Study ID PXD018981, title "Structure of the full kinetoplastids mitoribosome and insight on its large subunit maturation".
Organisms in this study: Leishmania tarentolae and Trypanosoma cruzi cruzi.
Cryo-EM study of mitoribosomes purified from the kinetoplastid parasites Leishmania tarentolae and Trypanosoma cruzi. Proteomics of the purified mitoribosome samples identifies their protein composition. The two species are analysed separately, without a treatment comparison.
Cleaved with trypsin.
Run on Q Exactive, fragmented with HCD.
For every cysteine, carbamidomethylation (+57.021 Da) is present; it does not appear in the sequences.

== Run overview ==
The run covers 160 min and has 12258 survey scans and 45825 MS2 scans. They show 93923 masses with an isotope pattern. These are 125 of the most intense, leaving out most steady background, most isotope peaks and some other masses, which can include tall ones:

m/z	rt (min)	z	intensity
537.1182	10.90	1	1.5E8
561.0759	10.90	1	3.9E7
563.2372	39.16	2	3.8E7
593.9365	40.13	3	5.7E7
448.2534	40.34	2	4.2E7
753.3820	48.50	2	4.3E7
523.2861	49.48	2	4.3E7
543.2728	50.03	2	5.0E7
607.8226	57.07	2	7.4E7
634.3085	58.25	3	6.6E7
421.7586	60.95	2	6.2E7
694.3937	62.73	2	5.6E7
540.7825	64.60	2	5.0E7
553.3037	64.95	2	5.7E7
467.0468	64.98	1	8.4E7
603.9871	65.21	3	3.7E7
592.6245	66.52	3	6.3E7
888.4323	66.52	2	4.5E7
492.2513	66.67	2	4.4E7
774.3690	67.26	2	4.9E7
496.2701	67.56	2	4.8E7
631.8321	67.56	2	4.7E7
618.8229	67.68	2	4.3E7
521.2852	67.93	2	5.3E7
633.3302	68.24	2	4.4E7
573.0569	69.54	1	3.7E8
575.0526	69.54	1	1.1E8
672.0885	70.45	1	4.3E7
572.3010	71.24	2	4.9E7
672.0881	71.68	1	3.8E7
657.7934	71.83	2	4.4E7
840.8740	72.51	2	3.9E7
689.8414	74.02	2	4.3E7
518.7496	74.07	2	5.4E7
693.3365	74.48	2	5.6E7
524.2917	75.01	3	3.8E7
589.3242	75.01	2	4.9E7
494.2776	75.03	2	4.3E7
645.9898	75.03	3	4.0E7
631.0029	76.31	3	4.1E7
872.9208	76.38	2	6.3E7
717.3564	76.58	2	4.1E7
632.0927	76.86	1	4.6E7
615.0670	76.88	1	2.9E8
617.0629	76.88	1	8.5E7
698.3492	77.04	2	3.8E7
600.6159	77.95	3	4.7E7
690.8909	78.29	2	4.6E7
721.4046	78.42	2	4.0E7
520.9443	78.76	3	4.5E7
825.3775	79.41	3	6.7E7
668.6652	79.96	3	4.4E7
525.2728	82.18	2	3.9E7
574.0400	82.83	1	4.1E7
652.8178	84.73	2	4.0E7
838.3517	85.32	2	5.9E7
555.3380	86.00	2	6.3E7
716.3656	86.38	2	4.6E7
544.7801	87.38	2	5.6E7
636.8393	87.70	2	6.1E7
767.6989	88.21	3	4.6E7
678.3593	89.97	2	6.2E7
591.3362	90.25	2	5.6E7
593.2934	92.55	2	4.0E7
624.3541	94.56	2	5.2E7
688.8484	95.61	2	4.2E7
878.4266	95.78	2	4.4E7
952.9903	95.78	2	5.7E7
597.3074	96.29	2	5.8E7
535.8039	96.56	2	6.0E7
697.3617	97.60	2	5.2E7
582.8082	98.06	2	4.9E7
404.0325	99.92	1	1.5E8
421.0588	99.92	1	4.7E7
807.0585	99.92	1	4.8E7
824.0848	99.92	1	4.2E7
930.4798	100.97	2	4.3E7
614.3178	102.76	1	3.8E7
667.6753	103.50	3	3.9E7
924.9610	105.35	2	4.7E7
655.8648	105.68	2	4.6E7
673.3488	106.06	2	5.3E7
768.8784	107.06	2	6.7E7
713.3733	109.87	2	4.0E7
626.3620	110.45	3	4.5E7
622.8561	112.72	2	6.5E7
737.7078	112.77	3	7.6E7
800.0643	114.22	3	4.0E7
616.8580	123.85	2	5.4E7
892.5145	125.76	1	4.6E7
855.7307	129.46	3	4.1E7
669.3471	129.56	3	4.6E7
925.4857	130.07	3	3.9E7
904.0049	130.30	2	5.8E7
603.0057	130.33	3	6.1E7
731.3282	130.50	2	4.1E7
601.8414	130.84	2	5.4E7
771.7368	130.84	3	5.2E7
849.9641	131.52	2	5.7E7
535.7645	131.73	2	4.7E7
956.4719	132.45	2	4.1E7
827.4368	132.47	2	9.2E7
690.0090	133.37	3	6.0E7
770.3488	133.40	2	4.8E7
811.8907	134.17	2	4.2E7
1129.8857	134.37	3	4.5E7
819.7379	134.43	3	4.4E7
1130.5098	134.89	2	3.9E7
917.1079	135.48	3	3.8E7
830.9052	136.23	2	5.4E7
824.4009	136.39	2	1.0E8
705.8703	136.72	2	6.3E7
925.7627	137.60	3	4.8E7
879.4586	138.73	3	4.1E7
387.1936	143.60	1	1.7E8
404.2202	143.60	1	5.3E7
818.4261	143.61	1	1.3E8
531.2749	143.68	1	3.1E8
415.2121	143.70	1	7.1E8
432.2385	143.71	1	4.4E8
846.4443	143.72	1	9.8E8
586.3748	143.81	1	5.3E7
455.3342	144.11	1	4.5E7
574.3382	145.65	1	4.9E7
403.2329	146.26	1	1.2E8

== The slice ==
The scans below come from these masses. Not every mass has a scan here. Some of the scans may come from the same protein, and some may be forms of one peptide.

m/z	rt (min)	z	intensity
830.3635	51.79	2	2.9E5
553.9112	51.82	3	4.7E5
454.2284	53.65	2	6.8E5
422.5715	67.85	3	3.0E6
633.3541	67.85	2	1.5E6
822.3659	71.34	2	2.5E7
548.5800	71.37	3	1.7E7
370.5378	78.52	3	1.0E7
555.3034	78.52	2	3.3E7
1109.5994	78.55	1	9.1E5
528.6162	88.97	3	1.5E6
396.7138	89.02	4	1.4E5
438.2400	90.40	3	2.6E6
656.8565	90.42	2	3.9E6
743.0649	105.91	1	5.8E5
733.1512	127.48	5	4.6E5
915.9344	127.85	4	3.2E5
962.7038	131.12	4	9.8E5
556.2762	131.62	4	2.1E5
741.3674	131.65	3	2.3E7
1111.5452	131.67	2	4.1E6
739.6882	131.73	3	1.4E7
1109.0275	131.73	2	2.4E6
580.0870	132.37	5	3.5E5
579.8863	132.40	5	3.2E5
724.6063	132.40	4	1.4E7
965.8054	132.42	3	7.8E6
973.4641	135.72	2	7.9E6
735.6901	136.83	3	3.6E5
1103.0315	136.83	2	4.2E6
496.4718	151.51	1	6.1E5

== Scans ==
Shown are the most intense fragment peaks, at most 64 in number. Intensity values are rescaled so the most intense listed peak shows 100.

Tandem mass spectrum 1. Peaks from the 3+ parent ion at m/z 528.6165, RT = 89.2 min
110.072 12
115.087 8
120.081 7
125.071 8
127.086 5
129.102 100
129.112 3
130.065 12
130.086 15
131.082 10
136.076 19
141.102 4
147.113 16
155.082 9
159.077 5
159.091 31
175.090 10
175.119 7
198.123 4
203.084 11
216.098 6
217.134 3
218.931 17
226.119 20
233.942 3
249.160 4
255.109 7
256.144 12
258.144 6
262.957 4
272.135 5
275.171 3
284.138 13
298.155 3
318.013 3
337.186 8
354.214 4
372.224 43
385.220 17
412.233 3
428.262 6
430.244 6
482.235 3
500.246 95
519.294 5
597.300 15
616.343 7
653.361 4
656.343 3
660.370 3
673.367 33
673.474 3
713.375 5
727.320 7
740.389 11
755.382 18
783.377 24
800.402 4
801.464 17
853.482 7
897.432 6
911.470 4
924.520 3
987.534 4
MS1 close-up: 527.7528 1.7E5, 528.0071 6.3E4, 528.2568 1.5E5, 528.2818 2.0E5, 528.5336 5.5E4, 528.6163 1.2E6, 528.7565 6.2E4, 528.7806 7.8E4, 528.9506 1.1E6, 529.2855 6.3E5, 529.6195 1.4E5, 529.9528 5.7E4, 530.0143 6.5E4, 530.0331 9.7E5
Marked peaks:
mz,ion
120.081,imm(F)
127.086,internal-GP-CO
129.102,y1-H2O
129.112,imm(R)
130.086,y1-NH3
147.113,y1
155.082,internal-GP
159.091,imm(W)
198.123,internal-PQ-CO
226.119,internal-PQ
255.109,b2-NH3
256.144,internal-PW-CO
258.144,y2-NH3
272.135,b2
275.171,y2
284.138,internal-PW
337.186,y6²⁺
354.214,y3-H2O
372.224,y3
385.220,b3
412.233,internal-PWK
430.244,internal-KGPF
482.235,b4-H2O
500.246,b4
519.294,y4
597.300,b5
616.343,y5
656.343,y6-NH3
673.367,y6
713.375,internal-PWKGPF
755.382,a6
783.377,b6
801.464,y7
911.470,b7
987.534,y8
Call: DRLDPWKGPFPQK
Chance of being right: 0.99

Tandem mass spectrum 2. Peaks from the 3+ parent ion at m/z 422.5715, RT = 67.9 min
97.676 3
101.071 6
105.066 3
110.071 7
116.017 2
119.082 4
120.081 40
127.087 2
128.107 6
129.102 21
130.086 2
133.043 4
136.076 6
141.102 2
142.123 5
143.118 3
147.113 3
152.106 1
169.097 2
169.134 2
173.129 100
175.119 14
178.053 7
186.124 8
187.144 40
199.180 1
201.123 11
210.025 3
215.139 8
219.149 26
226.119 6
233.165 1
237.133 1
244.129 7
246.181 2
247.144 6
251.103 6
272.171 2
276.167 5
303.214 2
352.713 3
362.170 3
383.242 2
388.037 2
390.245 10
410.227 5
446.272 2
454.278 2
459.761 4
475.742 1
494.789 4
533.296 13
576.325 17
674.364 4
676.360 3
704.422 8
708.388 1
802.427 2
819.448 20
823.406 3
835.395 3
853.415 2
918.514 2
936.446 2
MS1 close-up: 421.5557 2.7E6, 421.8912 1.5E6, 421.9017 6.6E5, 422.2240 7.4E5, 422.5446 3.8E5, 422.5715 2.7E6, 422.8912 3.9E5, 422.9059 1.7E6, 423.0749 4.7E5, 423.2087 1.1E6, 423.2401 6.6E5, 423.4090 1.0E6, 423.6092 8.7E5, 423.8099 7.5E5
Marked peaks:
mz,ion
120.081,imm(F)
173.129,a2
175.119,y1
201.123,b2
219.149,internal-FV-CO
244.129,internal-DK
247.144,internal-FV
303.214,y2
352.713,y5²⁺
362.170,internal-FVD
390.245,y3
410.227,y6²⁺
459.761,y7²⁺
533.296,y8²⁺
576.325,y4
704.422,y5
802.427,y6-NH3
819.448,y6
918.514,y7
Call: SIFVDKWSKR
Chance of being right: 0.99

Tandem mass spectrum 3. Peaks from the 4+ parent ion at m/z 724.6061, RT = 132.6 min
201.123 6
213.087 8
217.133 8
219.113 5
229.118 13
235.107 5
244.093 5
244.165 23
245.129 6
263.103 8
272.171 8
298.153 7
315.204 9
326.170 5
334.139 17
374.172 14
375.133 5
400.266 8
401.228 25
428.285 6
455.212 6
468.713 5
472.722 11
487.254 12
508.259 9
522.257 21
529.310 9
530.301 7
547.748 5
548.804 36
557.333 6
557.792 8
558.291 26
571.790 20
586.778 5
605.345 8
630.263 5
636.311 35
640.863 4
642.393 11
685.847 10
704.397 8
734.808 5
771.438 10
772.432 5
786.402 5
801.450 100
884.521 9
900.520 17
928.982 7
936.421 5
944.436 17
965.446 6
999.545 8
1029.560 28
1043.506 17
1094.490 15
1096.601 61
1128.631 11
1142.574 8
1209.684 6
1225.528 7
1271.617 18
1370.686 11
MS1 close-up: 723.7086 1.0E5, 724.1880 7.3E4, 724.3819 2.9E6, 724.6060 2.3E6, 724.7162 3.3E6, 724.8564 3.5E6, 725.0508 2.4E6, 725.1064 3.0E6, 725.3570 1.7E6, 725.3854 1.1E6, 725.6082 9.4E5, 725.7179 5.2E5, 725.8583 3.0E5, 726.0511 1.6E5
Marked peaks:
mz,ion
272.171,y2
326.170,internal-LPD
334.139,internal-DFA
375.133,internal-MQD
400.266,y3
455.212,internal-PDLE
529.310,y4
547.748,b9²⁺
548.804,y9²⁺
605.345,y10²⁺
640.863,y11²⁺
642.393,y5
734.808,b12²⁺
771.438,y6
884.521,y7
965.446,b8
999.545,y8
1094.490,b9
1096.601,y9
1209.684,y10
1225.528,b10
Call: TGPFDRQYEMQDFALPDLELEKPR
Chance of being right: 0.99
Probable second peptide in the scan: WKGRDWDVVEVPFELAPK (3+), giving y2 244.165, y3 315.204, y4 428.285, y6 704.397, y7 801.450, y8 900.520, b7 944.436, y9 1029.560, b8 1043.506, y10 1128.631, b9 1142.574, b10 1271.617, b11 1370.686

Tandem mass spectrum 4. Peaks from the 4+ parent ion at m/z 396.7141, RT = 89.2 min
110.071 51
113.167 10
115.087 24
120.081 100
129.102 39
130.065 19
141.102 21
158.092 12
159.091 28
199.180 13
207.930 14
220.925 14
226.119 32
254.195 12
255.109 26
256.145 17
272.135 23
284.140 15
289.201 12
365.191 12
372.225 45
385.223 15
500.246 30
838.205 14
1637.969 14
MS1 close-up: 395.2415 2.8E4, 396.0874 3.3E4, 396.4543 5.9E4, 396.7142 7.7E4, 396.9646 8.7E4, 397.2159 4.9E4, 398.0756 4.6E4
The same neutral mass as scan 1, in a different charge state and at about the same time. Recurring here: that scan's b2, b3, b4 and y3.
Marked peaks:
mz,ion
120.081,imm(F)
129.102,y1-H2O
159.091,imm(W)
226.119,internal-PQ
255.109,b2-NH3
256.145,internal-PW-CO
272.135,b2
284.140,internal-PW
372.225,y3
385.223,b3
500.246,b4
Call: DRLDPWKGPFPQK
Chance of being right: 0.90

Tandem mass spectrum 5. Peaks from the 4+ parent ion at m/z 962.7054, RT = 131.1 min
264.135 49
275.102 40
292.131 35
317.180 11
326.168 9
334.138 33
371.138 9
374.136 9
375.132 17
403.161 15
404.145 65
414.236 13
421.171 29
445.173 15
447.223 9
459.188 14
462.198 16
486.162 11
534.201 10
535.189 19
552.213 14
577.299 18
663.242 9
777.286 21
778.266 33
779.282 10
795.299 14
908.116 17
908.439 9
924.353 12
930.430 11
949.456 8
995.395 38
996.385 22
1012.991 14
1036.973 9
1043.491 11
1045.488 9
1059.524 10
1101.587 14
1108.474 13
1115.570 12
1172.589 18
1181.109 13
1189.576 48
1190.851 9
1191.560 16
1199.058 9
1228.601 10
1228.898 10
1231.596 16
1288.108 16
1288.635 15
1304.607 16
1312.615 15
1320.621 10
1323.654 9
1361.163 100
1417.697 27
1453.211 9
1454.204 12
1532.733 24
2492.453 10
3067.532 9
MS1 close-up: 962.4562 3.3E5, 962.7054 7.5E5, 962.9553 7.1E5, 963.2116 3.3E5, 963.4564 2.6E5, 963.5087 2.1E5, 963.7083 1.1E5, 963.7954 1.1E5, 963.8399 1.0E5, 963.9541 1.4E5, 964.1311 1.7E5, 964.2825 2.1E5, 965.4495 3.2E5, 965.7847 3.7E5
Marked peaks:
mz,ion
264.135,a2
275.102,b2-NH3
292.131,b2
317.180,y3
334.138,internal-DFA
375.132,internal-MQD
403.161,b3-H2O
404.145,b3-NH3
421.171,b3
447.223,internal-DFAL
462.198,internal-QDFA
534.201,b4-H2O
535.189,b4-NH3
552.213,b4
577.299,y5
663.242,b5-NH3
777.286,b6-H2O
778.266,b6-NH3
795.299,b6
924.353,b7-H2O
995.395,b8-H2O
996.385,b8-NH3
1012.991,y18²⁺
1108.474,b9-H2O
1189.576,y11
1304.607,y12
1312.615,y23²⁺
1320.621,b22-H2O²⁺
1361.163,y24²⁺
1417.697,y25²⁺
1453.211,y26²⁺
Call: QYEMQDFALPDLELEKPRHSDDGPRGNMPYGLQ isolated at M+1
Chance of being right: 0.90

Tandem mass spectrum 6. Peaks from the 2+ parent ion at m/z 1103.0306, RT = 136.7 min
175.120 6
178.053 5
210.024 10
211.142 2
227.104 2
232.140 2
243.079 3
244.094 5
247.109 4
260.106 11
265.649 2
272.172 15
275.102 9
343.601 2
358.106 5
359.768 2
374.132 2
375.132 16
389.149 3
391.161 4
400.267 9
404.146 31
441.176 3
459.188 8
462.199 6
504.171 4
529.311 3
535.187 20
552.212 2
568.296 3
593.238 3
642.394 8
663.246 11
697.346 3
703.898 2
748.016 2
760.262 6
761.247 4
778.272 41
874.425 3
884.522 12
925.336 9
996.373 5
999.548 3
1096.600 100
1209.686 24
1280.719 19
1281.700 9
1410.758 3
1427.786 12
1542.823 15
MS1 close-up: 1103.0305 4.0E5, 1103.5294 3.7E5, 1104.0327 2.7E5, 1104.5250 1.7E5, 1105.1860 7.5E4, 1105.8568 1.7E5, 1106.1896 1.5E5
Relative to scan 3, this peptide measures about 690.35 Da lighter. The peaks in common include that scan's y2, y3, y4, y5, y7, y8, y9 and y10. Shifted by that mass: scan 3's b8 to 275.102 (b2 here), b9 to 404.146 (b3 here), b10 to 535.187 (b4 here).
Marked peaks:
mz,ion
175.120,y1
244.094,internal-QD
247.109,a2
260.106,internal-MQ
272.172,y2
275.102,b2
375.132,internal-MQD
389.149,internal-EMQ
391.161,internal-QDF
400.267,y3
404.146,b3
462.199,internal-QDFA
529.311,y4
535.187,b4
552.212,internal-YEMQ
568.296,internal-PDLEL
642.394,y5
663.246,b5
697.346,internal-PDLELE
760.262,b6-H2O
761.247,b6-NH3
778.272,b6
884.522,y7
925.336,b7
996.373,b8
999.548,y8
1096.600,y9
1209.686,y10
1280.719,y11
1410.758,y12-NH3
1427.786,y12
1542.823,y13
Call: [Gln->pyro-Glu]-QYEMQDFALPDLELEKPR
Chance of being right: 0.99

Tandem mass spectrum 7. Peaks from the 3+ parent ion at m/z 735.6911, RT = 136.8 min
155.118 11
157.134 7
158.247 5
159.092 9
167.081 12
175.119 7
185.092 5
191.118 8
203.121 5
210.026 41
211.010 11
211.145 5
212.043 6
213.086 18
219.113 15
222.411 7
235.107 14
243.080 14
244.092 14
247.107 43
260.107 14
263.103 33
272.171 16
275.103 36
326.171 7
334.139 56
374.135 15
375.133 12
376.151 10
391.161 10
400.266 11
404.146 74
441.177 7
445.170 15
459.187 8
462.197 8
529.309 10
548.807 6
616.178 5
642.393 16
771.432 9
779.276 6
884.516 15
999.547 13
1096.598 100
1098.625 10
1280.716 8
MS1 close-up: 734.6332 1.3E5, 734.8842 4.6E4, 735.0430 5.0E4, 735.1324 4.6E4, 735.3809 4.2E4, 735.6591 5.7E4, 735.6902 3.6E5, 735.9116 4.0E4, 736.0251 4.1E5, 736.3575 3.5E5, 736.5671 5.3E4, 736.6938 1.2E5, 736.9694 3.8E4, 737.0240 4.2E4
The same neutral mass as scan 6, in a different charge state and at about the same time. The peaks in common include scan 6's y2, y3, y4, y5, y7, y8, y9 and y11.
Marked peaks:
mz,ion
175.119,y1
185.092,internal-PD-CO
191.118,internal-FA-CO
211.145,internal-LP
213.086,internal-PD
219.113,internal-FA
235.107,internal-DF-CO
244.092,internal-QD
247.107,a2
260.107,internal-MQ
263.103,internal-DF
272.171,y2
275.103,b2
326.171,internal-LPD
334.139,internal-DFA
375.133,internal-MQD
376.151,a3
391.161,internal-QDF
400.266,y3
404.146,b3
462.197,internal-QDFA
529.309,y4
548.807,y9²⁺
642.393,y5
771.432,y6
884.516,y7
999.547,y8
1096.598,y9
1280.716,y11
Call: [Gln->pyro-Glu]-QYEMQDFALPDLELEKPR
Chance of being right: 0.99

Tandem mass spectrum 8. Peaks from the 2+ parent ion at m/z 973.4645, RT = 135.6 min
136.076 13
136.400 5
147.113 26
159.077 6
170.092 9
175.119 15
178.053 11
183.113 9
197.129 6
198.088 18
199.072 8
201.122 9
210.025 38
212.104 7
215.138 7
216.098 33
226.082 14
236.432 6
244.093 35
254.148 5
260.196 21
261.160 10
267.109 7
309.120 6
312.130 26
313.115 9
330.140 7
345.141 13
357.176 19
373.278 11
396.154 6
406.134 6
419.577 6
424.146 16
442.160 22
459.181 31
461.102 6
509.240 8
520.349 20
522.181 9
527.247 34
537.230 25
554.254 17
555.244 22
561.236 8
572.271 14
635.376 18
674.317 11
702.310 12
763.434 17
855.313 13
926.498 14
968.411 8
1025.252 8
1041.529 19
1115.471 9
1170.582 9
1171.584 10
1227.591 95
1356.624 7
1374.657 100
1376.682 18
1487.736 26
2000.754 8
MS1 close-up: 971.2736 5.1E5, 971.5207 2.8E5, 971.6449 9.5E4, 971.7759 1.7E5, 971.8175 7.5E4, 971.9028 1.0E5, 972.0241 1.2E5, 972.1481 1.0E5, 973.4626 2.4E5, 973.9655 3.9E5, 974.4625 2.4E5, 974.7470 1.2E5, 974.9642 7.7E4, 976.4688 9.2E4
Marked peaks:
mz,ion
136.076,imm(Y)
147.113,y1
159.077,internal-GT
198.088,b3-H2O
216.098,b3
226.082,internal-NE-H2O
244.093,internal-NE
260.196,y2
261.160,internal-LF
312.130,b4-H2O
313.115,b4-NH3
330.140,b4
345.141,internal-TNE
357.176,internal-NEL
373.278,y3
442.160,b5-NH3
459.181,b5
520.349,y4
522.181,internal-DYQD
554.254,b6-H2O
555.244,b6-NH3
572.271,b6
635.376,y5
702.310,b7-NH3
763.434,y6
926.498,y7
1041.529,y8
1227.591,y10
1374.657,y11
1487.736,y12
Call: GGTNELFGEDYQDFLLK
Chance of being right: 0.99

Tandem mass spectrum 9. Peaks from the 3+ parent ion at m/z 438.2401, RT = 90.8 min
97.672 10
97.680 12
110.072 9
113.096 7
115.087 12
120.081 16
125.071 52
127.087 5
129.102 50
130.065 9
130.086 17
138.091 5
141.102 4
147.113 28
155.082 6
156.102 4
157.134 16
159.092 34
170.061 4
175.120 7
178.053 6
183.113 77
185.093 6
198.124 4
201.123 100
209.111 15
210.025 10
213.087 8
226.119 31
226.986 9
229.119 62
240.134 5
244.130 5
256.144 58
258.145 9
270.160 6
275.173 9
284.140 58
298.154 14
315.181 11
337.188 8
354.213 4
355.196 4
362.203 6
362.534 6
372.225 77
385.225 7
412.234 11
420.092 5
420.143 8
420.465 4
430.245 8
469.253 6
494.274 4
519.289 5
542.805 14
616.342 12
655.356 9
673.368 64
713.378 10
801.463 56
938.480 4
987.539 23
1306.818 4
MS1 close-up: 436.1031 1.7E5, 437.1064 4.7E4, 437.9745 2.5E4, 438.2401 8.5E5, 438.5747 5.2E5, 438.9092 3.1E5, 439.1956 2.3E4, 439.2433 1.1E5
Compared with scan 1, the neutral mass is about 271.13 Da lighter. Shared peaks include that scan's y2, y3, y4, y5, y6, y6²⁺, y7 and y8. Moved by the same mass: scan 1's b4 to 229.119 (b2 here).
Marked peaks:
mz,ion
120.081,imm(F)
127.087,internal-GP-CO
129.102,y1-H2O
130.086,y1-NH3
138.091,y2²⁺
147.113,y1
155.082,internal-GP
159.092,imm(W)
185.093,internal-DP-CO
198.124,internal-PQ-CO
201.123,a2
213.087,internal-DP
226.119,internal-PQ
229.119,b2
256.144,internal-PW-CO
258.145,y2-NH3
275.173,y2
284.140,internal-PW
315.181,internal-WK
337.188,y6²⁺
354.213,y3-H2O
355.196,y3-NH3
362.203,y9³⁺
362.534,y9³⁺ M+1
372.225,y3
412.234,internal-PWK
430.245,internal-KGPF
469.253,internal-PWKG
494.274,y8²⁺
519.289,y4
542.805,y9²⁺
616.342,y5
673.368,y6
713.378,internal-PWKGPF
801.463,y7
987.539,y8
Call: LDPWKGPFPQK
Chance of being right: 0.99

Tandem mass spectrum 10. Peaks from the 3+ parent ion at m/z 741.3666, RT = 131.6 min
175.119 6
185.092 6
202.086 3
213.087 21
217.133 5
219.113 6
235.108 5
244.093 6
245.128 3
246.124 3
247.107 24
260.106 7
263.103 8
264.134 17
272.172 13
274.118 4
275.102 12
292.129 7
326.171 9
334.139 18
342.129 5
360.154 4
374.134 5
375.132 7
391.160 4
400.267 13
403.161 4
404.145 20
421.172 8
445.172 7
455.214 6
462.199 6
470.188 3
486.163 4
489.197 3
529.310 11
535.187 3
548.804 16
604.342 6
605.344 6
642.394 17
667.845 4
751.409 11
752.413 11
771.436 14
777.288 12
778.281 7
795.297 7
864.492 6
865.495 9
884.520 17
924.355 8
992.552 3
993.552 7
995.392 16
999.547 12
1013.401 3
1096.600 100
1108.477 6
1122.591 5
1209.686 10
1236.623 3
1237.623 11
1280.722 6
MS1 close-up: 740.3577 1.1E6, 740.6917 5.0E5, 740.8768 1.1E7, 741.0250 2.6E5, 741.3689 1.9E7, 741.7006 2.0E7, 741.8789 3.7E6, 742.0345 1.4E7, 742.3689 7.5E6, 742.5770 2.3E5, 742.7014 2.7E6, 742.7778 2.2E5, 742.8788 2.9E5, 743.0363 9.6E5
Compared with scan 7, the neutral mass is about 17.03 Da heavier. Shared peaks include that scan's y4, y5, y6, y7, y8, y9, y9²⁺ and y11. Shifted by that mass: that scan's b2 to 292.129, b3 to 421.172.
Marked peaks:
mz,ion
175.119,y1
185.092,internal-PD-CO
213.087,internal-PD
219.113,internal-FA
235.108,internal-DF-CO
244.093,internal-QD
260.106,internal-MQ
263.103,internal-DF
264.134,a2
272.172,y2
274.118,b2-H2O
275.102,b2-NH3
292.129,b2
326.171,internal-LPD
334.139,internal-DFA
375.132,internal-MQD
391.160,internal-QDF
400.267,y3
403.161,b3-H2O
404.145,b3-NH3
421.172,b3
455.214,internal-PDLE
462.199,internal-QDFA
529.310,y4
535.187,b4-NH3
548.804,y9²⁺
605.344,y10²⁺
642.394,y5
771.436,y6
777.288,b6-H2O
795.297,b6
884.520,y7
924.355,b7-H2O
995.392,b8-H2O
999.547,y8
1013.401,b8
1096.600,y9
1108.477,b9-H2O
1209.686,y10
1280.722,y11
Call: QYEMQDFALPDLELEKPR
Chance of being right: 0.99
Probable second peptide in the scan: FPDEQLFTNLTR (2+), giving b2 245.128, b3 360.154, b4 489.197, y5 604.342, y6 751.409, y7 864.492, y8 992.552, y10 1236.623

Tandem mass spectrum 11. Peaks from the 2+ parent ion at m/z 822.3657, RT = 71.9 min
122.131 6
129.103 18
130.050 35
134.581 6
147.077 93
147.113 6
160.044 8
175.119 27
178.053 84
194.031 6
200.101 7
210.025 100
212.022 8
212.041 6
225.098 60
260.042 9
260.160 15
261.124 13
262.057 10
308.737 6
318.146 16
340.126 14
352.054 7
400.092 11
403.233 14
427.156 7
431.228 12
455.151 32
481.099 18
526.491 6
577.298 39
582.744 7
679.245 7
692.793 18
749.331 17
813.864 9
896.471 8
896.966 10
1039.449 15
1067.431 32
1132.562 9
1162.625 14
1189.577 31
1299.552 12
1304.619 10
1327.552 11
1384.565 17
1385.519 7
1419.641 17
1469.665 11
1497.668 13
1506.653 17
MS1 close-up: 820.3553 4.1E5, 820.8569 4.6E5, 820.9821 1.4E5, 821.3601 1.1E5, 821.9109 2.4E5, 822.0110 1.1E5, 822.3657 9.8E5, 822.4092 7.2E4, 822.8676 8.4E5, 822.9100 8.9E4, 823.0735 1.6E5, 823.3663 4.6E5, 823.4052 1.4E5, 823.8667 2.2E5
Marked peaks:
mz,ion
130.050,y1-NH3
147.077,y1
225.098,b2
260.160,y2
261.124,internal-PY
318.146,internal-PYG
340.126,b3
427.156,a4
431.228,internal-PYGL
455.151,b4
577.298,y5
582.744,b11²⁺
692.793,b13²⁺
749.331,b14²⁺
813.864,parent-NH3²⁺
1067.431,b10
1132.562,y10
1189.577,y11
1299.552,a12
1304.619,y12
1327.552,b12
1384.565,b13
1419.641,y13
1469.665,a14
1497.668,b14
1506.653,y14
Call: HSDDGPRGNMPYGLQ
Chance of being right: 0.99

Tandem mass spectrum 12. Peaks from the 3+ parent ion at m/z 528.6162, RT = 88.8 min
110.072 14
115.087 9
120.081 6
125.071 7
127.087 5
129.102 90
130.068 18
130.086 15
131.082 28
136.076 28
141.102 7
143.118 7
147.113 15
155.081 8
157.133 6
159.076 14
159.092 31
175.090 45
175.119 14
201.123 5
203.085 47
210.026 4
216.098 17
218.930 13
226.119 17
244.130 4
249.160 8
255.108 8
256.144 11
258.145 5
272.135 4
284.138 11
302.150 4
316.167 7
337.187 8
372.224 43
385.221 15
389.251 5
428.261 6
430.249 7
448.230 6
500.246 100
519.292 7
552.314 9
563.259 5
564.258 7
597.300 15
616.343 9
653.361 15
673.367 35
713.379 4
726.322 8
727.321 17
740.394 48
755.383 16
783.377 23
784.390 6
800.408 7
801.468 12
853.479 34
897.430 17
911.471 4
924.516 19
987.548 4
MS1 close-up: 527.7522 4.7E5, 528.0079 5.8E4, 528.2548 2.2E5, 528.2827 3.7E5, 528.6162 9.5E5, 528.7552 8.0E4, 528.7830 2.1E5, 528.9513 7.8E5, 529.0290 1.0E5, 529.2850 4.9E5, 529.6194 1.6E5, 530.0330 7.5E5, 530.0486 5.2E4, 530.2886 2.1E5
Same neutral mass as scan 4, at another charge and at about the same time. The peaks in common include that scan's b2, b3, b4 and y3.
Marked peaks:
mz,ion
120.081,imm(F)
129.102,y1-H2O
130.086,y1-NH3
147.113,y1
159.092,imm(W)
255.108,b2-NH3
258.145,y2-NH3
272.135,b2
302.150,internal-GPF
337.187,y6²⁺
372.224,y3
385.221,b3
500.246,b4
519.292,y4
597.300,b5
616.343,y5
673.367,y6
713.379,internal-PWKGPF
755.383,a6
783.377,b6
801.468,y7
911.471,b7
987.548,y8
Call: DRLDPWKGPFPQK
Chance of being right: 0.99
Probable second peptide in the scan: MALSTYTLR (2+), giving y1 175.119, b2 203.085, b3 316.167, y3 389.251, y4 552.314, y5 653.361, y6 740.394, y7 853.479, y8 924.516

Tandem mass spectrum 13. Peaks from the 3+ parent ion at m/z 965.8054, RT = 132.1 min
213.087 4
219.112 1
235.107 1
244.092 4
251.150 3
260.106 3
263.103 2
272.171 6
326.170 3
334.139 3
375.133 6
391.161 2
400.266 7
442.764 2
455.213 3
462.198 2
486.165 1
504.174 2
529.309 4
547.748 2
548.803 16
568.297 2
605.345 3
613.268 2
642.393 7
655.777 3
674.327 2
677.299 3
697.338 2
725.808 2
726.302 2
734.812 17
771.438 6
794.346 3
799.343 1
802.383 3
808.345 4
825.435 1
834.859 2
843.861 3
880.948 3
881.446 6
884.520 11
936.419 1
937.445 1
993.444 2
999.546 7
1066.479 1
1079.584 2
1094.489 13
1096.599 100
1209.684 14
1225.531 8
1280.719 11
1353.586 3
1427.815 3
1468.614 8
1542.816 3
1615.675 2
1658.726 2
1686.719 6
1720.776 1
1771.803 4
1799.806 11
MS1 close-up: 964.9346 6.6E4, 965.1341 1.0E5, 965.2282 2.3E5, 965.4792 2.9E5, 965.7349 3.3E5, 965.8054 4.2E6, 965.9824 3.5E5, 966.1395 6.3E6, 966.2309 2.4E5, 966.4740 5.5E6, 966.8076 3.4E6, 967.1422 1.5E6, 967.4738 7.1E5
Same neutral mass as scan 3, at another charge and at about the same time. Recurring here: scan 3's y5, y6, y7, y8, y9, y9²⁺, y10 and y10²⁺.
Marked peaks:
mz,ion
213.087,internal-PD
219.112,internal-FA
235.107,internal-FD-CO
244.092,internal-QD
260.106,internal-MQ
263.103,internal-FD
272.171,y2
326.170,internal-LPD
334.139,internal-DFA
375.133,internal-MQD
391.161,internal-QDF
400.266,y3
442.764,y7²⁺
455.213,internal-PDLE
462.198,internal-QDFA
504.174,internal-EMQD
529.309,y4
547.748,b9²⁺
548.803,y9²⁺
568.297,internal-PDLEL
605.345,y10²⁺
613.268,b10²⁺
642.393,y5
674.327,b6
677.299,b11²⁺
697.338,internal-PDLELE
725.808,b12-H2O²⁺
726.302,b12-NH3²⁺
734.812,b12²⁺
771.438,y6
799.343,b13-H2O²⁺
802.383,b7
808.345,b13²⁺
834.859,b14-H2O²⁺
843.861,b14²⁺
884.520,y7
999.546,y8
1094.489,b9
1096.599,y9
1209.684,y10
1225.531,b10
1280.719,y11
1353.586,b11
1468.614,b12
1542.816,y13
1615.675,b13
1658.726,a14
1686.719,b14
1771.803,a15
1799.806,b15
Call: TGPFDRQYEMQDFALPDLELEKPR
Chance of being right: 0.99

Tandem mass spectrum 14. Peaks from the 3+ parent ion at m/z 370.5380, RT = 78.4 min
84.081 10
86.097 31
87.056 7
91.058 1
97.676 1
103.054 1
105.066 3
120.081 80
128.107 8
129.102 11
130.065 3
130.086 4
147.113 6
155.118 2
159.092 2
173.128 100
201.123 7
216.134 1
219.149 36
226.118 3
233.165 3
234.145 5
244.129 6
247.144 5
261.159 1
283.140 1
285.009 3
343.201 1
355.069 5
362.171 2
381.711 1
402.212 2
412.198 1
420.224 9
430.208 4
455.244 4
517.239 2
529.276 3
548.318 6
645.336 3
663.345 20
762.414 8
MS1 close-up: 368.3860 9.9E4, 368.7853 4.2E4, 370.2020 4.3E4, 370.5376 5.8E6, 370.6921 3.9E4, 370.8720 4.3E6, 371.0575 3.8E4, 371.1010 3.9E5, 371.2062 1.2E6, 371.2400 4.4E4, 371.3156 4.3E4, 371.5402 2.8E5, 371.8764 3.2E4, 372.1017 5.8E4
Relative to scan 2, this peptide measures about 156.10 Da lighter. Shared peaks include that scan's b2. Moved by the same mass: scan 2's y2 to 147.113 (y1 here), y3 to 234.145 (y2 here), y4 to 420.224 (y3 here), y5 to 548.318 (y4 here), y6 to 663.345 (y5 here).
Marked peaks:
mz,ion
84.081,imm(K-NH3)
86.097,imm(L/I)
120.081,imm(F)
129.102,y1-H2O
130.086,y1-NH3
147.113,y1
159.092,imm(W)
173.128,a2
201.123,b2
216.134,y2-H2O
219.149,internal-FV-CO
233.165,internal-IF-CO
234.145,y2
244.129,internal-DK
247.144,internal-FV
261.159,internal-IF
362.171,internal-FVD
381.711,y6²⁺
402.212,y3-H2O
420.224,y3
430.208,internal-DKW
455.244,y7²⁺
517.239,internal-DKWS
529.276,internal-VDKW
548.318,y4
645.336,y5-H2O
663.345,y5
762.414,y6
Call: SIFVDKWSK
Chance of being right: 0.99

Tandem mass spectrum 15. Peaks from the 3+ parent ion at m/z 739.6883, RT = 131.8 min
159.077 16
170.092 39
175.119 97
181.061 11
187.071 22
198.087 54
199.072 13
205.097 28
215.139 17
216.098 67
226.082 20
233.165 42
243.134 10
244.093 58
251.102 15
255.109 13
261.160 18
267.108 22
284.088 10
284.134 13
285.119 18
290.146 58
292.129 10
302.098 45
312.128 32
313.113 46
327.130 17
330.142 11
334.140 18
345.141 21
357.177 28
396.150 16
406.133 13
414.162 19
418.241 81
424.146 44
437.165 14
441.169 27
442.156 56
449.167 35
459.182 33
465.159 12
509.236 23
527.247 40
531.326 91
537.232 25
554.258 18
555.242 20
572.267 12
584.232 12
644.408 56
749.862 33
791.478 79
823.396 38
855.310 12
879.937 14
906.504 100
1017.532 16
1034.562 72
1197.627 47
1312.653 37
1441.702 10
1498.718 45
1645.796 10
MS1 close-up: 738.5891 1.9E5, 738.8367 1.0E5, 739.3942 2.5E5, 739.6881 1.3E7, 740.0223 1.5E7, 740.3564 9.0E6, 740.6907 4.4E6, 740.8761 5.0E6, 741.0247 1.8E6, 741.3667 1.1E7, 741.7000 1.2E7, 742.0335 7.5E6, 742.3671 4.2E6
Against scan 8, the neutral mass is about 271.13 Da heavier. Shared peaks include that scan's b3, b4, b5 and b6. Moved by the same mass: scan 8's y1 to 418.241 (y3 here), y2 to 531.326 (y4 here), y3 to 644.408 (y5 here), y4 to 791.478 (y6 here), y5 to 906.504 (y7 here).
Marked peaks:
mz,ion
159.077,internal-GT
175.119,y1
187.071,internal-GE
198.087,b3-H2O
205.097,internal-FG
215.139,internal-EL-CO
216.098,b3
226.082,internal-NE-H2O
233.165,internal-LF-CO
243.134,internal-EL
244.093,internal-NE
261.160,internal-LF
284.088,internal-GED-H2O
290.146,y2
292.129,internal-YQ
302.098,internal-GED
312.128,b4-H2O
313.113,b4-NH3
327.130,internal-TNE-H2O
330.142,b4
334.140,internal-FGE
345.141,internal-TNE
357.177,internal-NEL
418.241,y3
441.169,b5-H2O
442.156,b5-NH3
449.167,internal-FGED
459.182,b5
465.159,internal-GEDY
531.326,y4
554.258,b6-H2O
555.242,b6-NH3
572.267,b6
644.408,y5
749.862,y12²⁺
791.478,y6
823.396,y13²⁺
879.937,y14²⁺
906.504,y7
1017.532,y8-NH3
1034.562,y8
1197.627,y9
1312.653,y10
1441.702,y11
1498.718,y12
1645.796,y13
Call: GGTNELFGEDYQDFLLKDR
Chance of being right: 0.99

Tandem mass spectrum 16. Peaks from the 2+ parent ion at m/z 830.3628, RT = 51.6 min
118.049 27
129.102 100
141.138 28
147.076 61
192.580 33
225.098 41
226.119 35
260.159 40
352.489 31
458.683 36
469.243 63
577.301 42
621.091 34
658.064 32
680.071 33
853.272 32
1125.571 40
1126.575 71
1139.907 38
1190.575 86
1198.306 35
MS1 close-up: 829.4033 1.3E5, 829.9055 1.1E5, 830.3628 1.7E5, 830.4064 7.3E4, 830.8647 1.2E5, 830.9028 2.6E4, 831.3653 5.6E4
Relative to scan 11, the neutral mass is about 15.99 Da heavier. Shared peaks include scan 11's b2, y1, y2 and y5.
Marked peaks:
mz,ion
147.076,y1
225.098,b2
260.159,y2
577.301,y5
Call: HSDDGPRGNM[Oxidation]PYGLQ
Chance of being right: 0.90

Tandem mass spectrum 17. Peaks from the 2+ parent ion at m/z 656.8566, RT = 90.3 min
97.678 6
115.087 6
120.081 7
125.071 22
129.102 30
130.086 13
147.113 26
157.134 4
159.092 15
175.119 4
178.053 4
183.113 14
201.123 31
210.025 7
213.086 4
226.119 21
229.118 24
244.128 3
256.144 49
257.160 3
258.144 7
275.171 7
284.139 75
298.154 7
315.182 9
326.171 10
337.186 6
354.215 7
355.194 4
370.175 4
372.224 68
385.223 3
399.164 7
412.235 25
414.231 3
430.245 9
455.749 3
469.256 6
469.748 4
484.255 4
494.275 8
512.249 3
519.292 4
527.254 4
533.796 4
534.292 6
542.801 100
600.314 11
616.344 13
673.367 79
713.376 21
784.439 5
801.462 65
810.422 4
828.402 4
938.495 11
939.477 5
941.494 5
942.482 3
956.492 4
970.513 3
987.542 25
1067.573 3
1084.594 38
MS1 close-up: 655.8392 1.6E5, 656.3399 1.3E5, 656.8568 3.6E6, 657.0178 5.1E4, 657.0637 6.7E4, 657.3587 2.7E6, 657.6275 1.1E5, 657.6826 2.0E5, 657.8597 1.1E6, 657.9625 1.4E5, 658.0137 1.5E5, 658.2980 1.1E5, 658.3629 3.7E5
Same neutral mass as scan 9, at another charge. Shared peaks include scan 9's y4, y5, y6, y6²⁺, y7, y8, y8²⁺ and y9²⁺.
Marked peaks:
mz,ion
120.081,imm(F)
129.102,y1-H2O
130.086,y1-NH3
147.113,y1
159.092,imm(W)
201.123,a2
213.086,internal-DP
226.119,internal-PQ
229.118,b2
256.144,internal-PW-CO
257.160,y2-H2O
258.144,y2-NH3
275.171,y2
284.139,internal-PW
315.182,internal-WK
326.171,b3
337.186,y6²⁺
354.215,y3-H2O
355.194,y3-NH3
372.224,y3
399.164,internal-DPW
412.235,internal-PWK
430.245,internal-KGPF
469.256,internal-PWKG
484.255,a4
494.275,y8²⁺
512.249,b4
519.292,y4
534.292,y9-NH3²⁺
542.801,y9²⁺
600.314,y10²⁺
616.344,y5
673.367,y6
713.376,internal-PWKGPF
784.439,y7-NH3
801.462,y7
941.494,b8
970.513,y8-NH3
987.542,y8
1067.573,y9-NH3
1084.594,y9
Call: LDPWKGPFPQK
Chance of being right: 0.99

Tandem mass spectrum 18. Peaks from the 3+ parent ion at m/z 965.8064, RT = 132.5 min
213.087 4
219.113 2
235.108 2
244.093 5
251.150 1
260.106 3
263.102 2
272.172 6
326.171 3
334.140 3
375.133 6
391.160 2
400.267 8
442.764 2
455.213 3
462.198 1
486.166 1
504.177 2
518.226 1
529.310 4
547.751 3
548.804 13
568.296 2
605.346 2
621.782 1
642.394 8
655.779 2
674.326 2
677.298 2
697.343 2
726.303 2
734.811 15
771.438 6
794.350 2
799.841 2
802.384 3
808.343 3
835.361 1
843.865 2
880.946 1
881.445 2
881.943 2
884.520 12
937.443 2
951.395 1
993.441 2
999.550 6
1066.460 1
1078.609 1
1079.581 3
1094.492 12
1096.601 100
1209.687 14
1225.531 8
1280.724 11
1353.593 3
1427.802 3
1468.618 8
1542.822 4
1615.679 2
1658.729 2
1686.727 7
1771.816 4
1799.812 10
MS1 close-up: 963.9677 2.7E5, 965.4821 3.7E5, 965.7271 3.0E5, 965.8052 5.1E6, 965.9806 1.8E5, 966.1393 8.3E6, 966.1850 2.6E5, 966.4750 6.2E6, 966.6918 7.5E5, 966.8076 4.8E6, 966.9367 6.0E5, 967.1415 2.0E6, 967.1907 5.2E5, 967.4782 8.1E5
Same neutral mass as scan 3, in a different charge state and at about the same time. Shared peaks include that scan's y5, y6, y7, y8, y9, y9²⁺, y10 and y10²⁺.
Marked peaks:
mz,ion
213.087,internal-PD
219.113,internal-FA
235.108,internal-FD-CO
244.093,internal-QD
260.106,internal-MQ
263.102,internal-FD
272.172,y2
326.171,internal-LPD
334.140,internal-DFA
375.133,internal-MQD
391.160,internal-QDF
400.267,y3
442.764,y7²⁺
455.213,internal-PDLE
462.198,internal-QDFA
504.177,internal-EMQD
518.226,b5
529.310,y4
547.751,b9²⁺
548.804,y9²⁺
568.296,internal-PDLEL
605.346,y10²⁺
642.394,y5
674.326,b6
677.298,b11²⁺
697.343,internal-PDLELE
726.303,b12-NH3²⁺
734.811,b12²⁺
771.438,y6
799.841,b13-NH3²⁺
802.384,b7
808.343,b13²⁺
843.865,b14²⁺
884.520,y7
999.550,y8
1079.581,y9-NH3
1094.492,b9
1096.601,y9
1209.687,y10
1225.531,b10
1280.724,y11
1353.593,b11
1427.802,y12
1468.618,b12
1542.822,y13
1615.679,b13
1658.729,a14
1686.727,b14
1771.816,a15
1799.812,b15
Call: TGPFDRQYEMQDFALPDLELEKPR
Chance of being right: 0.99

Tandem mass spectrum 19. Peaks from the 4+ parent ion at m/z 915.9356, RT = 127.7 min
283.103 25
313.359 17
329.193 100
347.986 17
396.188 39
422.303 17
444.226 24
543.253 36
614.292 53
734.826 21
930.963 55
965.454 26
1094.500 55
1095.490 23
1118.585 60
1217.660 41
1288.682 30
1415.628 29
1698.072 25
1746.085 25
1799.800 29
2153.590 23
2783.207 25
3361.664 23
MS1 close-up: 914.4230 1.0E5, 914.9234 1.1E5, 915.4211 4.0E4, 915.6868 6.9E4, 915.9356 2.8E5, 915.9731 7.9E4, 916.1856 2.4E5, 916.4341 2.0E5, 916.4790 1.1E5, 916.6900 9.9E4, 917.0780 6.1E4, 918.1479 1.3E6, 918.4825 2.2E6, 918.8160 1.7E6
Marked peaks:
mz,ion
329.193,y3
444.226,y4
734.826,b12²⁺
930.963,y16²⁺
965.454,b8
1094.500,b9
1799.800,b15
Call: TGPFDRQYEMQDFALPDLELEKPRHSDDGPR isolated at M+1
Chance of being right: 0.60

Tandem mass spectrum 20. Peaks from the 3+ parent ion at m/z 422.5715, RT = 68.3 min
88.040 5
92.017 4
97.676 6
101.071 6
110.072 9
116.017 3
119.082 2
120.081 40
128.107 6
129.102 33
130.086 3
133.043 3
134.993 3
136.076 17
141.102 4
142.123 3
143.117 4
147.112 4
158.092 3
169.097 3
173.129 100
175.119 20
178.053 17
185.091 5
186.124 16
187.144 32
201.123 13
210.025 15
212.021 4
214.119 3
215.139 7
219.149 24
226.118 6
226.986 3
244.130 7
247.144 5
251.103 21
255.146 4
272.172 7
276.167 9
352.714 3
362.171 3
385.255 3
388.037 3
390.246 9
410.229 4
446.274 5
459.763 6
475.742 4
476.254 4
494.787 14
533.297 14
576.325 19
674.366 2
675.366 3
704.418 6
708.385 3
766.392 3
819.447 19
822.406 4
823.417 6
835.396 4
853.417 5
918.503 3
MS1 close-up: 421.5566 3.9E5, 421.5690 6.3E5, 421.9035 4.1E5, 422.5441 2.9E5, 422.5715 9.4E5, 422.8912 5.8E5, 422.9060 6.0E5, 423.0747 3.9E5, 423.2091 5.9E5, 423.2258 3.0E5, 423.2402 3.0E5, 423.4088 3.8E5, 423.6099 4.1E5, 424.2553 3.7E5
The same precursor as scan 2 and at about the same time. Shared peaks include that scan's y3, y4, y5, y5²⁺, y6, y6²⁺, y7²⁺ and y8²⁺.
Marked peaks:
mz,ion
88.040,imm(D)
120.081,imm(F)
158.092,y1-NH3
173.129,a2
175.119,y1
201.123,b2
219.149,internal-FV-CO
244.130,internal-DK
247.144,internal-FV
352.714,y5²⁺
362.171,internal-FVD
390.246,y3
410.229,y6²⁺
459.763,y7²⁺
533.297,y8²⁺
576.325,y4
704.418,y5
819.447,y6
Call: SIFVDKWSKR
Chance of being right: 0.99

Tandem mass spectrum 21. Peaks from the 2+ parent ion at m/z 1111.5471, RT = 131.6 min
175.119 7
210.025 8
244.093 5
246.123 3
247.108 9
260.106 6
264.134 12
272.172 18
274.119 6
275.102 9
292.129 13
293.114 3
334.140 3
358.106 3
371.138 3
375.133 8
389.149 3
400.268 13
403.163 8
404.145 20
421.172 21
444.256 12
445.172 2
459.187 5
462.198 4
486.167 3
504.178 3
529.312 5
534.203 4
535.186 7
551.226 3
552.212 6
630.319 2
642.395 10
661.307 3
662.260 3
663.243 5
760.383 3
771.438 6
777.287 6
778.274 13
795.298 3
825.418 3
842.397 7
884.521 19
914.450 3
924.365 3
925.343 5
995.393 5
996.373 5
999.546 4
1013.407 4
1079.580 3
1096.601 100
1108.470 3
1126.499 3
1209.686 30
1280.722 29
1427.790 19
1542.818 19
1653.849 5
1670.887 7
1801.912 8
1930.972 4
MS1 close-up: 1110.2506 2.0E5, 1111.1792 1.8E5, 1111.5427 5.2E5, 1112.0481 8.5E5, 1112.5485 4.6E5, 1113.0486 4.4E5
The same neutral mass as scan 10, at another charge and at about the same time. The peaks in common include that scan's y4, y5, y6, y7, y8, y9, y10 and y11.
Marked peaks:
mz,ion
175.119,y1
244.093,internal-QD
260.106,internal-MQ
264.134,a2
272.172,y2
274.119,b2-H2O
275.102,b2-NH3
292.129,b2
293.114,internal-YE
334.140,internal-DFA
371.138,internal-EMQ-H2O
375.133,internal-MQD
389.149,internal-EMQ
400.268,y3
403.163,b3-H2O
404.145,b3-NH3
421.172,b3
462.198,internal-QDFA
504.178,internal-EMQD
529.312,y4
534.203,b4-H2O
535.186,b4-NH3
552.212,b4
642.395,y5
662.260,b5-H2O
663.243,b5-NH3
771.438,y6
777.287,b6-H2O
778.274,b6-NH3
795.298,b6
884.521,y7
924.365,b7-H2O
925.343,b7-NH3
995.393,b8-H2O
996.373,b8-NH3
999.546,y8
1013.407,b8
1079.580,y9-NH3
1096.601,y9
1108.470,b9-H2O
1126.499,b9
1209.686,y10
1280.722,y11
1427.790,y12
1542.818,y13
1653.849,y14-NH3
1670.887,y14
1801.912,y15
1930.972,y16
Call: QYEMQDFALPDLELEKPR
Chance of being right: 0.99

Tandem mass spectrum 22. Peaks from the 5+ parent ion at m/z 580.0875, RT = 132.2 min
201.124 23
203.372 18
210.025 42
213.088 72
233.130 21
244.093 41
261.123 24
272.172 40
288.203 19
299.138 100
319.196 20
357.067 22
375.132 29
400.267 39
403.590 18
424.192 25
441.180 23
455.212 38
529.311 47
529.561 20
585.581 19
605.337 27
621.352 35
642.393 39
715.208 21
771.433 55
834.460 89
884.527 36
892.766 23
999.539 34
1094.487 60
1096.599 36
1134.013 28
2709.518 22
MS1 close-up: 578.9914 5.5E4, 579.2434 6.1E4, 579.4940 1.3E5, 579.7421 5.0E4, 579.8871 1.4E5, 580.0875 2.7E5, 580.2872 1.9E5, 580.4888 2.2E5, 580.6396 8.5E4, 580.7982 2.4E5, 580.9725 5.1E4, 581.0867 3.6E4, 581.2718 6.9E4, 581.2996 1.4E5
Marked peaks:
mz,ion
272.172,y2
375.132,internal-MQD
400.267,y3
455.212,internal-PDLE
529.311,y4
605.337,y10²⁺
642.393,y5
771.433,y6
884.527,y7
999.539,y8
1094.487,b9
1096.599,y9
Call: TGPFDRQYEMQDFALPDLELEKPR isolated at M+1
Chance of being right: 0.90

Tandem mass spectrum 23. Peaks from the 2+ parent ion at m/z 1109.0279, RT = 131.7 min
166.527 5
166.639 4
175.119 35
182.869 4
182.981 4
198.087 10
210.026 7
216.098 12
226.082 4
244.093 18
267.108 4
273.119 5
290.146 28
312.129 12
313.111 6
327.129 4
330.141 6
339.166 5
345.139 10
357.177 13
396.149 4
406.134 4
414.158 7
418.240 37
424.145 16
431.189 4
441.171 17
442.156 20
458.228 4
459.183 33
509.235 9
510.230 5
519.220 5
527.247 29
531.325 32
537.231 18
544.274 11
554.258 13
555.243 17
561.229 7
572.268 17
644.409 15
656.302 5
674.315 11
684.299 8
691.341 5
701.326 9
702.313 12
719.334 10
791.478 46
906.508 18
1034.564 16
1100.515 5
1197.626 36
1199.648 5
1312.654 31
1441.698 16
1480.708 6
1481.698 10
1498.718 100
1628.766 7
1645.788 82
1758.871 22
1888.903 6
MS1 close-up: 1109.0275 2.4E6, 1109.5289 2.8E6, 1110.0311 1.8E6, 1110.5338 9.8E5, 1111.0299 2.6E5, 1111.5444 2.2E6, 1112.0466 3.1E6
The same neutral mass as scan 15, at another charge and at about the same time. Shared peaks include that scan's y6, y7, y8, y9, y10, y11, y12 and y13.
Marked peaks:
mz,ion
175.119,y1
198.087,b3-H2O
216.098,b3
226.082,internal-NE-H2O
244.093,internal-NE
273.119,y2-NH3
290.146,y2
312.129,b4-H2O
313.111,b4-NH3
327.129,internal-TNE-H2O
330.141,b4
339.166,internal-NEL-H2O
345.139,internal-TNE
357.177,internal-NEL
418.240,y3
431.189,a5
441.171,b5-H2O
442.156,b5-NH3
458.228,internal-TNEL
459.183,b5
531.325,y4
544.274,a6
554.258,b6-H2O
555.243,b6-NH3
572.268,b6
644.409,y5
691.341,a7
701.326,b7-H2O
702.313,b7-NH3
719.334,b7
791.478,y6
906.508,y7
1034.564,y8
1100.515,parent-NH3²⁺
1197.626,y9
1312.654,y10
1441.698,y11
1480.708,y12-H2O
1481.698,y12-NH3
1498.718,y12
1628.766,y13-NH3
1645.788,y13
1758.871,y14
Call: GGTNELFGEDYQDFLLKDR
Chance of being right: 0.99

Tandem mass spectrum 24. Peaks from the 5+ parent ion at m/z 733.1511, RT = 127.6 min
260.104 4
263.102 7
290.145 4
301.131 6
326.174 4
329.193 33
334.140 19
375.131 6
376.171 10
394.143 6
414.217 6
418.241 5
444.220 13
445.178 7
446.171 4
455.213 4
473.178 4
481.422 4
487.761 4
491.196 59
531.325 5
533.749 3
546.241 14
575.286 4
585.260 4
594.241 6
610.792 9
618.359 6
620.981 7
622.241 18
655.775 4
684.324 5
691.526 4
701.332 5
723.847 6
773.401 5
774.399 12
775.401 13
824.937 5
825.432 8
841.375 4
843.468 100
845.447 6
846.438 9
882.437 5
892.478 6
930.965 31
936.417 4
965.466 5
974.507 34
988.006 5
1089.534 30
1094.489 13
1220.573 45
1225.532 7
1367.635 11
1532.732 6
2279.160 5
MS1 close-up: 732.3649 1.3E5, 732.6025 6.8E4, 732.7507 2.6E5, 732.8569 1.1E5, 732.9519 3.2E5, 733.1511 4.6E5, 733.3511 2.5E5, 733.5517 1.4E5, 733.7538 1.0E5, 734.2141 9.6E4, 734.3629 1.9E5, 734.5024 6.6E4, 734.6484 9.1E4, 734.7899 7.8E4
Marked peaks:
mz,ion
329.193,y3
444.220,y4
620.981,y16³⁺
882.437,y15²⁺
930.965,y16²⁺
1094.489,b9
1220.573,parent³⁺
1225.532,b10
Call: TGPFDRQYEMQDFALPDLELEKPRHSDDGPR isolated at M+2
Chance of being right: 0.90

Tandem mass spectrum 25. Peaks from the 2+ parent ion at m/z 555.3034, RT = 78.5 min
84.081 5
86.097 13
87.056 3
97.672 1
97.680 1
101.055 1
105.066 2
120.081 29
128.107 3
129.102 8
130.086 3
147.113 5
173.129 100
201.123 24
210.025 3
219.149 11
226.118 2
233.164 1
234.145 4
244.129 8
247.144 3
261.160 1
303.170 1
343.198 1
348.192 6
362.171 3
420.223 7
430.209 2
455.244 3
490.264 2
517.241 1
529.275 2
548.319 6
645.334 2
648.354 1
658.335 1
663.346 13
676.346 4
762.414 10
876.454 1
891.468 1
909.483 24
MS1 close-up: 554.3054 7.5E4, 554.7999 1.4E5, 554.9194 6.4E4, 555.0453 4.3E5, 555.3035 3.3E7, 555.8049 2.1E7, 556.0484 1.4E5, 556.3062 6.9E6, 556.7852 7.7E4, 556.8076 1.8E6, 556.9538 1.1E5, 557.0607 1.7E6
Same neutral mass as scan 14, in a different charge state and at about the same time. Recurring here: scan 14's b2, y1, y2, y3, y4, y5, y6 and y7²⁺.
Marked peaks:
mz,ion
84.081,imm(K-NH3)
86.097,imm(L/I)
120.081,imm(F)
129.102,y1-H2O
130.086,y1-NH3
147.113,y1
173.129,a2
201.123,b2
219.149,internal-FV-CO
233.164,internal-IF-CO
234.145,y2
244.129,internal-DK
247.144,internal-FV
261.160,internal-IF
343.198,internal-VDK
348.192,b3
362.171,internal-FVD
420.223,y3
430.209,internal-DKW
455.244,y7²⁺
490.264,internal-FVDK
517.241,internal-DKWS
529.275,internal-VDKW
548.319,y4
645.334,y5-H2O
663.346,y5
762.414,y6
876.454,b7
891.468,y7-H2O
909.483,y7
Call: SIFVDKWSK
Chance of being right: 0.99

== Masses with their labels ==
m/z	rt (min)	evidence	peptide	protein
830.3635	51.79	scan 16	HSDDGPRGNM[Oxidation]PYGLQ	Rhodanese domain-containing protein (A0A640KTV9)
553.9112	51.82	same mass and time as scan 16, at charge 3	HSDDGPRGNM[Oxidation]PYGLQ	Rhodanese domain-containing protein (A0A640KTV9)
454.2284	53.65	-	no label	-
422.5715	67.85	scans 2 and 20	SIFVDKWSKR	Rhodanese domain-containing protein (A0A640KTV9)
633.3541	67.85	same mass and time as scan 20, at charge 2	SIFVDKWSKR	Rhodanese domain-containing protein (A0A640KTV9)
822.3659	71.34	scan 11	HSDDGPRGNMPYGLQ	Rhodanese domain-containing protein (A0A640KTV9)
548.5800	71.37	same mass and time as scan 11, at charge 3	HSDDGPRGNMPYGLQ	Rhodanese domain-containing protein (A0A640KTV9)
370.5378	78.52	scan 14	SIFVDKWSK	Rhodanese domain-containing protein (A0A640KTV9)
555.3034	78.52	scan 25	SIFVDKWSK	Rhodanese domain-containing protein (A0A640KTV9)
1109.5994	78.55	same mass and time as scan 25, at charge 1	SIFVDKWSK	Rhodanese domain-containing protein (A0A640KTV9)
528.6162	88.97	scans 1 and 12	DRLDPWKGPFPQK	Rhodanese domain-containing protein (A0A640KTV9)
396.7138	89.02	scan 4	DRLDPWKGPFPQK	Rhodanese domain-containing protein (A0A640KTV9)
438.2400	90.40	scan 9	LDPWKGPFPQK	Rhodanese domain-containing protein (A0A640KTV9)
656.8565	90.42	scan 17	LDPWKGPFPQK	Rhodanese domain-containing protein (A0A640KTV9)
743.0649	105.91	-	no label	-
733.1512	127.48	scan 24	TGPFDRQYEMQDFALPDLELEKPRHSDDGPR isolated at M+2	Rhodanese domain-containing protein (A0A640KTV9)
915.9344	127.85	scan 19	TGPFDRQYEMQDFALPDLELEKPRHSDDGPR isolated at M+1 (uncertain)	Rhodanese domain-containing protein (A0A640KTV9), if the peptide is right
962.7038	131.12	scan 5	QYEMQDFALPDLELEKPRHSDDGPRGNMPYGLQ isolated at M+1	Rhodanese domain-containing protein (A0A640KTV9)
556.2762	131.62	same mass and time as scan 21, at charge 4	QYEMQDFALPDLELEKPR	Rhodanese domain-containing protein (A0A640KTV9)
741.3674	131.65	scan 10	QYEMQDFALPDLELEKPR	Rhodanese domain-containing protein (A0A640KTV9)
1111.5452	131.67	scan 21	QYEMQDFALPDLELEKPR	Rhodanese domain-containing protein (A0A640KTV9)
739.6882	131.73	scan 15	GGTNELFGEDYQDFLLKDR	Rhodanese domain-containing protein (A0A640KTV9)
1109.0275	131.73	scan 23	GGTNELFGEDYQDFLLKDR	Rhodanese domain-containing protein (A0A640KTV9)
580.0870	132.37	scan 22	TGPFDRQYEMQDFALPDLELEKPR isolated at M+1	Rhodanese domain-containing protein (A0A640KTV9)
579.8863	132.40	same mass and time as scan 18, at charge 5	TGPFDRQYEMQDFALPDLELEKPR	Rhodanese domain-containing protein (A0A640KTV9)
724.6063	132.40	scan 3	TGPFDRQYEMQDFALPDLELEKPR	Rhodanese domain-containing protein (A0A640KTV9)
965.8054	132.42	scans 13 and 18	TGPFDRQYEMQDFALPDLELEKPR	Rhodanese domain-containing protein (A0A640KTV9)
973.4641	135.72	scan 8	GGTNELFGEDYQDFLLK	Rhodanese domain-containing protein (A0A640KTV9)
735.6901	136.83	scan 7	[Gln->pyro-Glu]-QYEMQDFALPDLELEKPR	Rhodanese domain-containing protein (A0A640KTV9)
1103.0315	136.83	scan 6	[Gln->pyro-Glu]-QYEMQDFALPDLELEKPR	Rhodanese domain-containing protein (A0A640KTV9)
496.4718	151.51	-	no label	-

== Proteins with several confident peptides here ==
- Scans 1, 2, 3, 4, 5, 6, 7, 8, 9, 10, 11, 12, 13, 14, 15, 16, 17, 18, 20, 21, 22, 23, 24 and 25: 11 peptides of Rhodanese domain-containing protein (LtaPh_3035700, A0A640KTV9). These scans cover residues 164-203 and 209-247 of its 247 residues. Scan 19 may belong here too.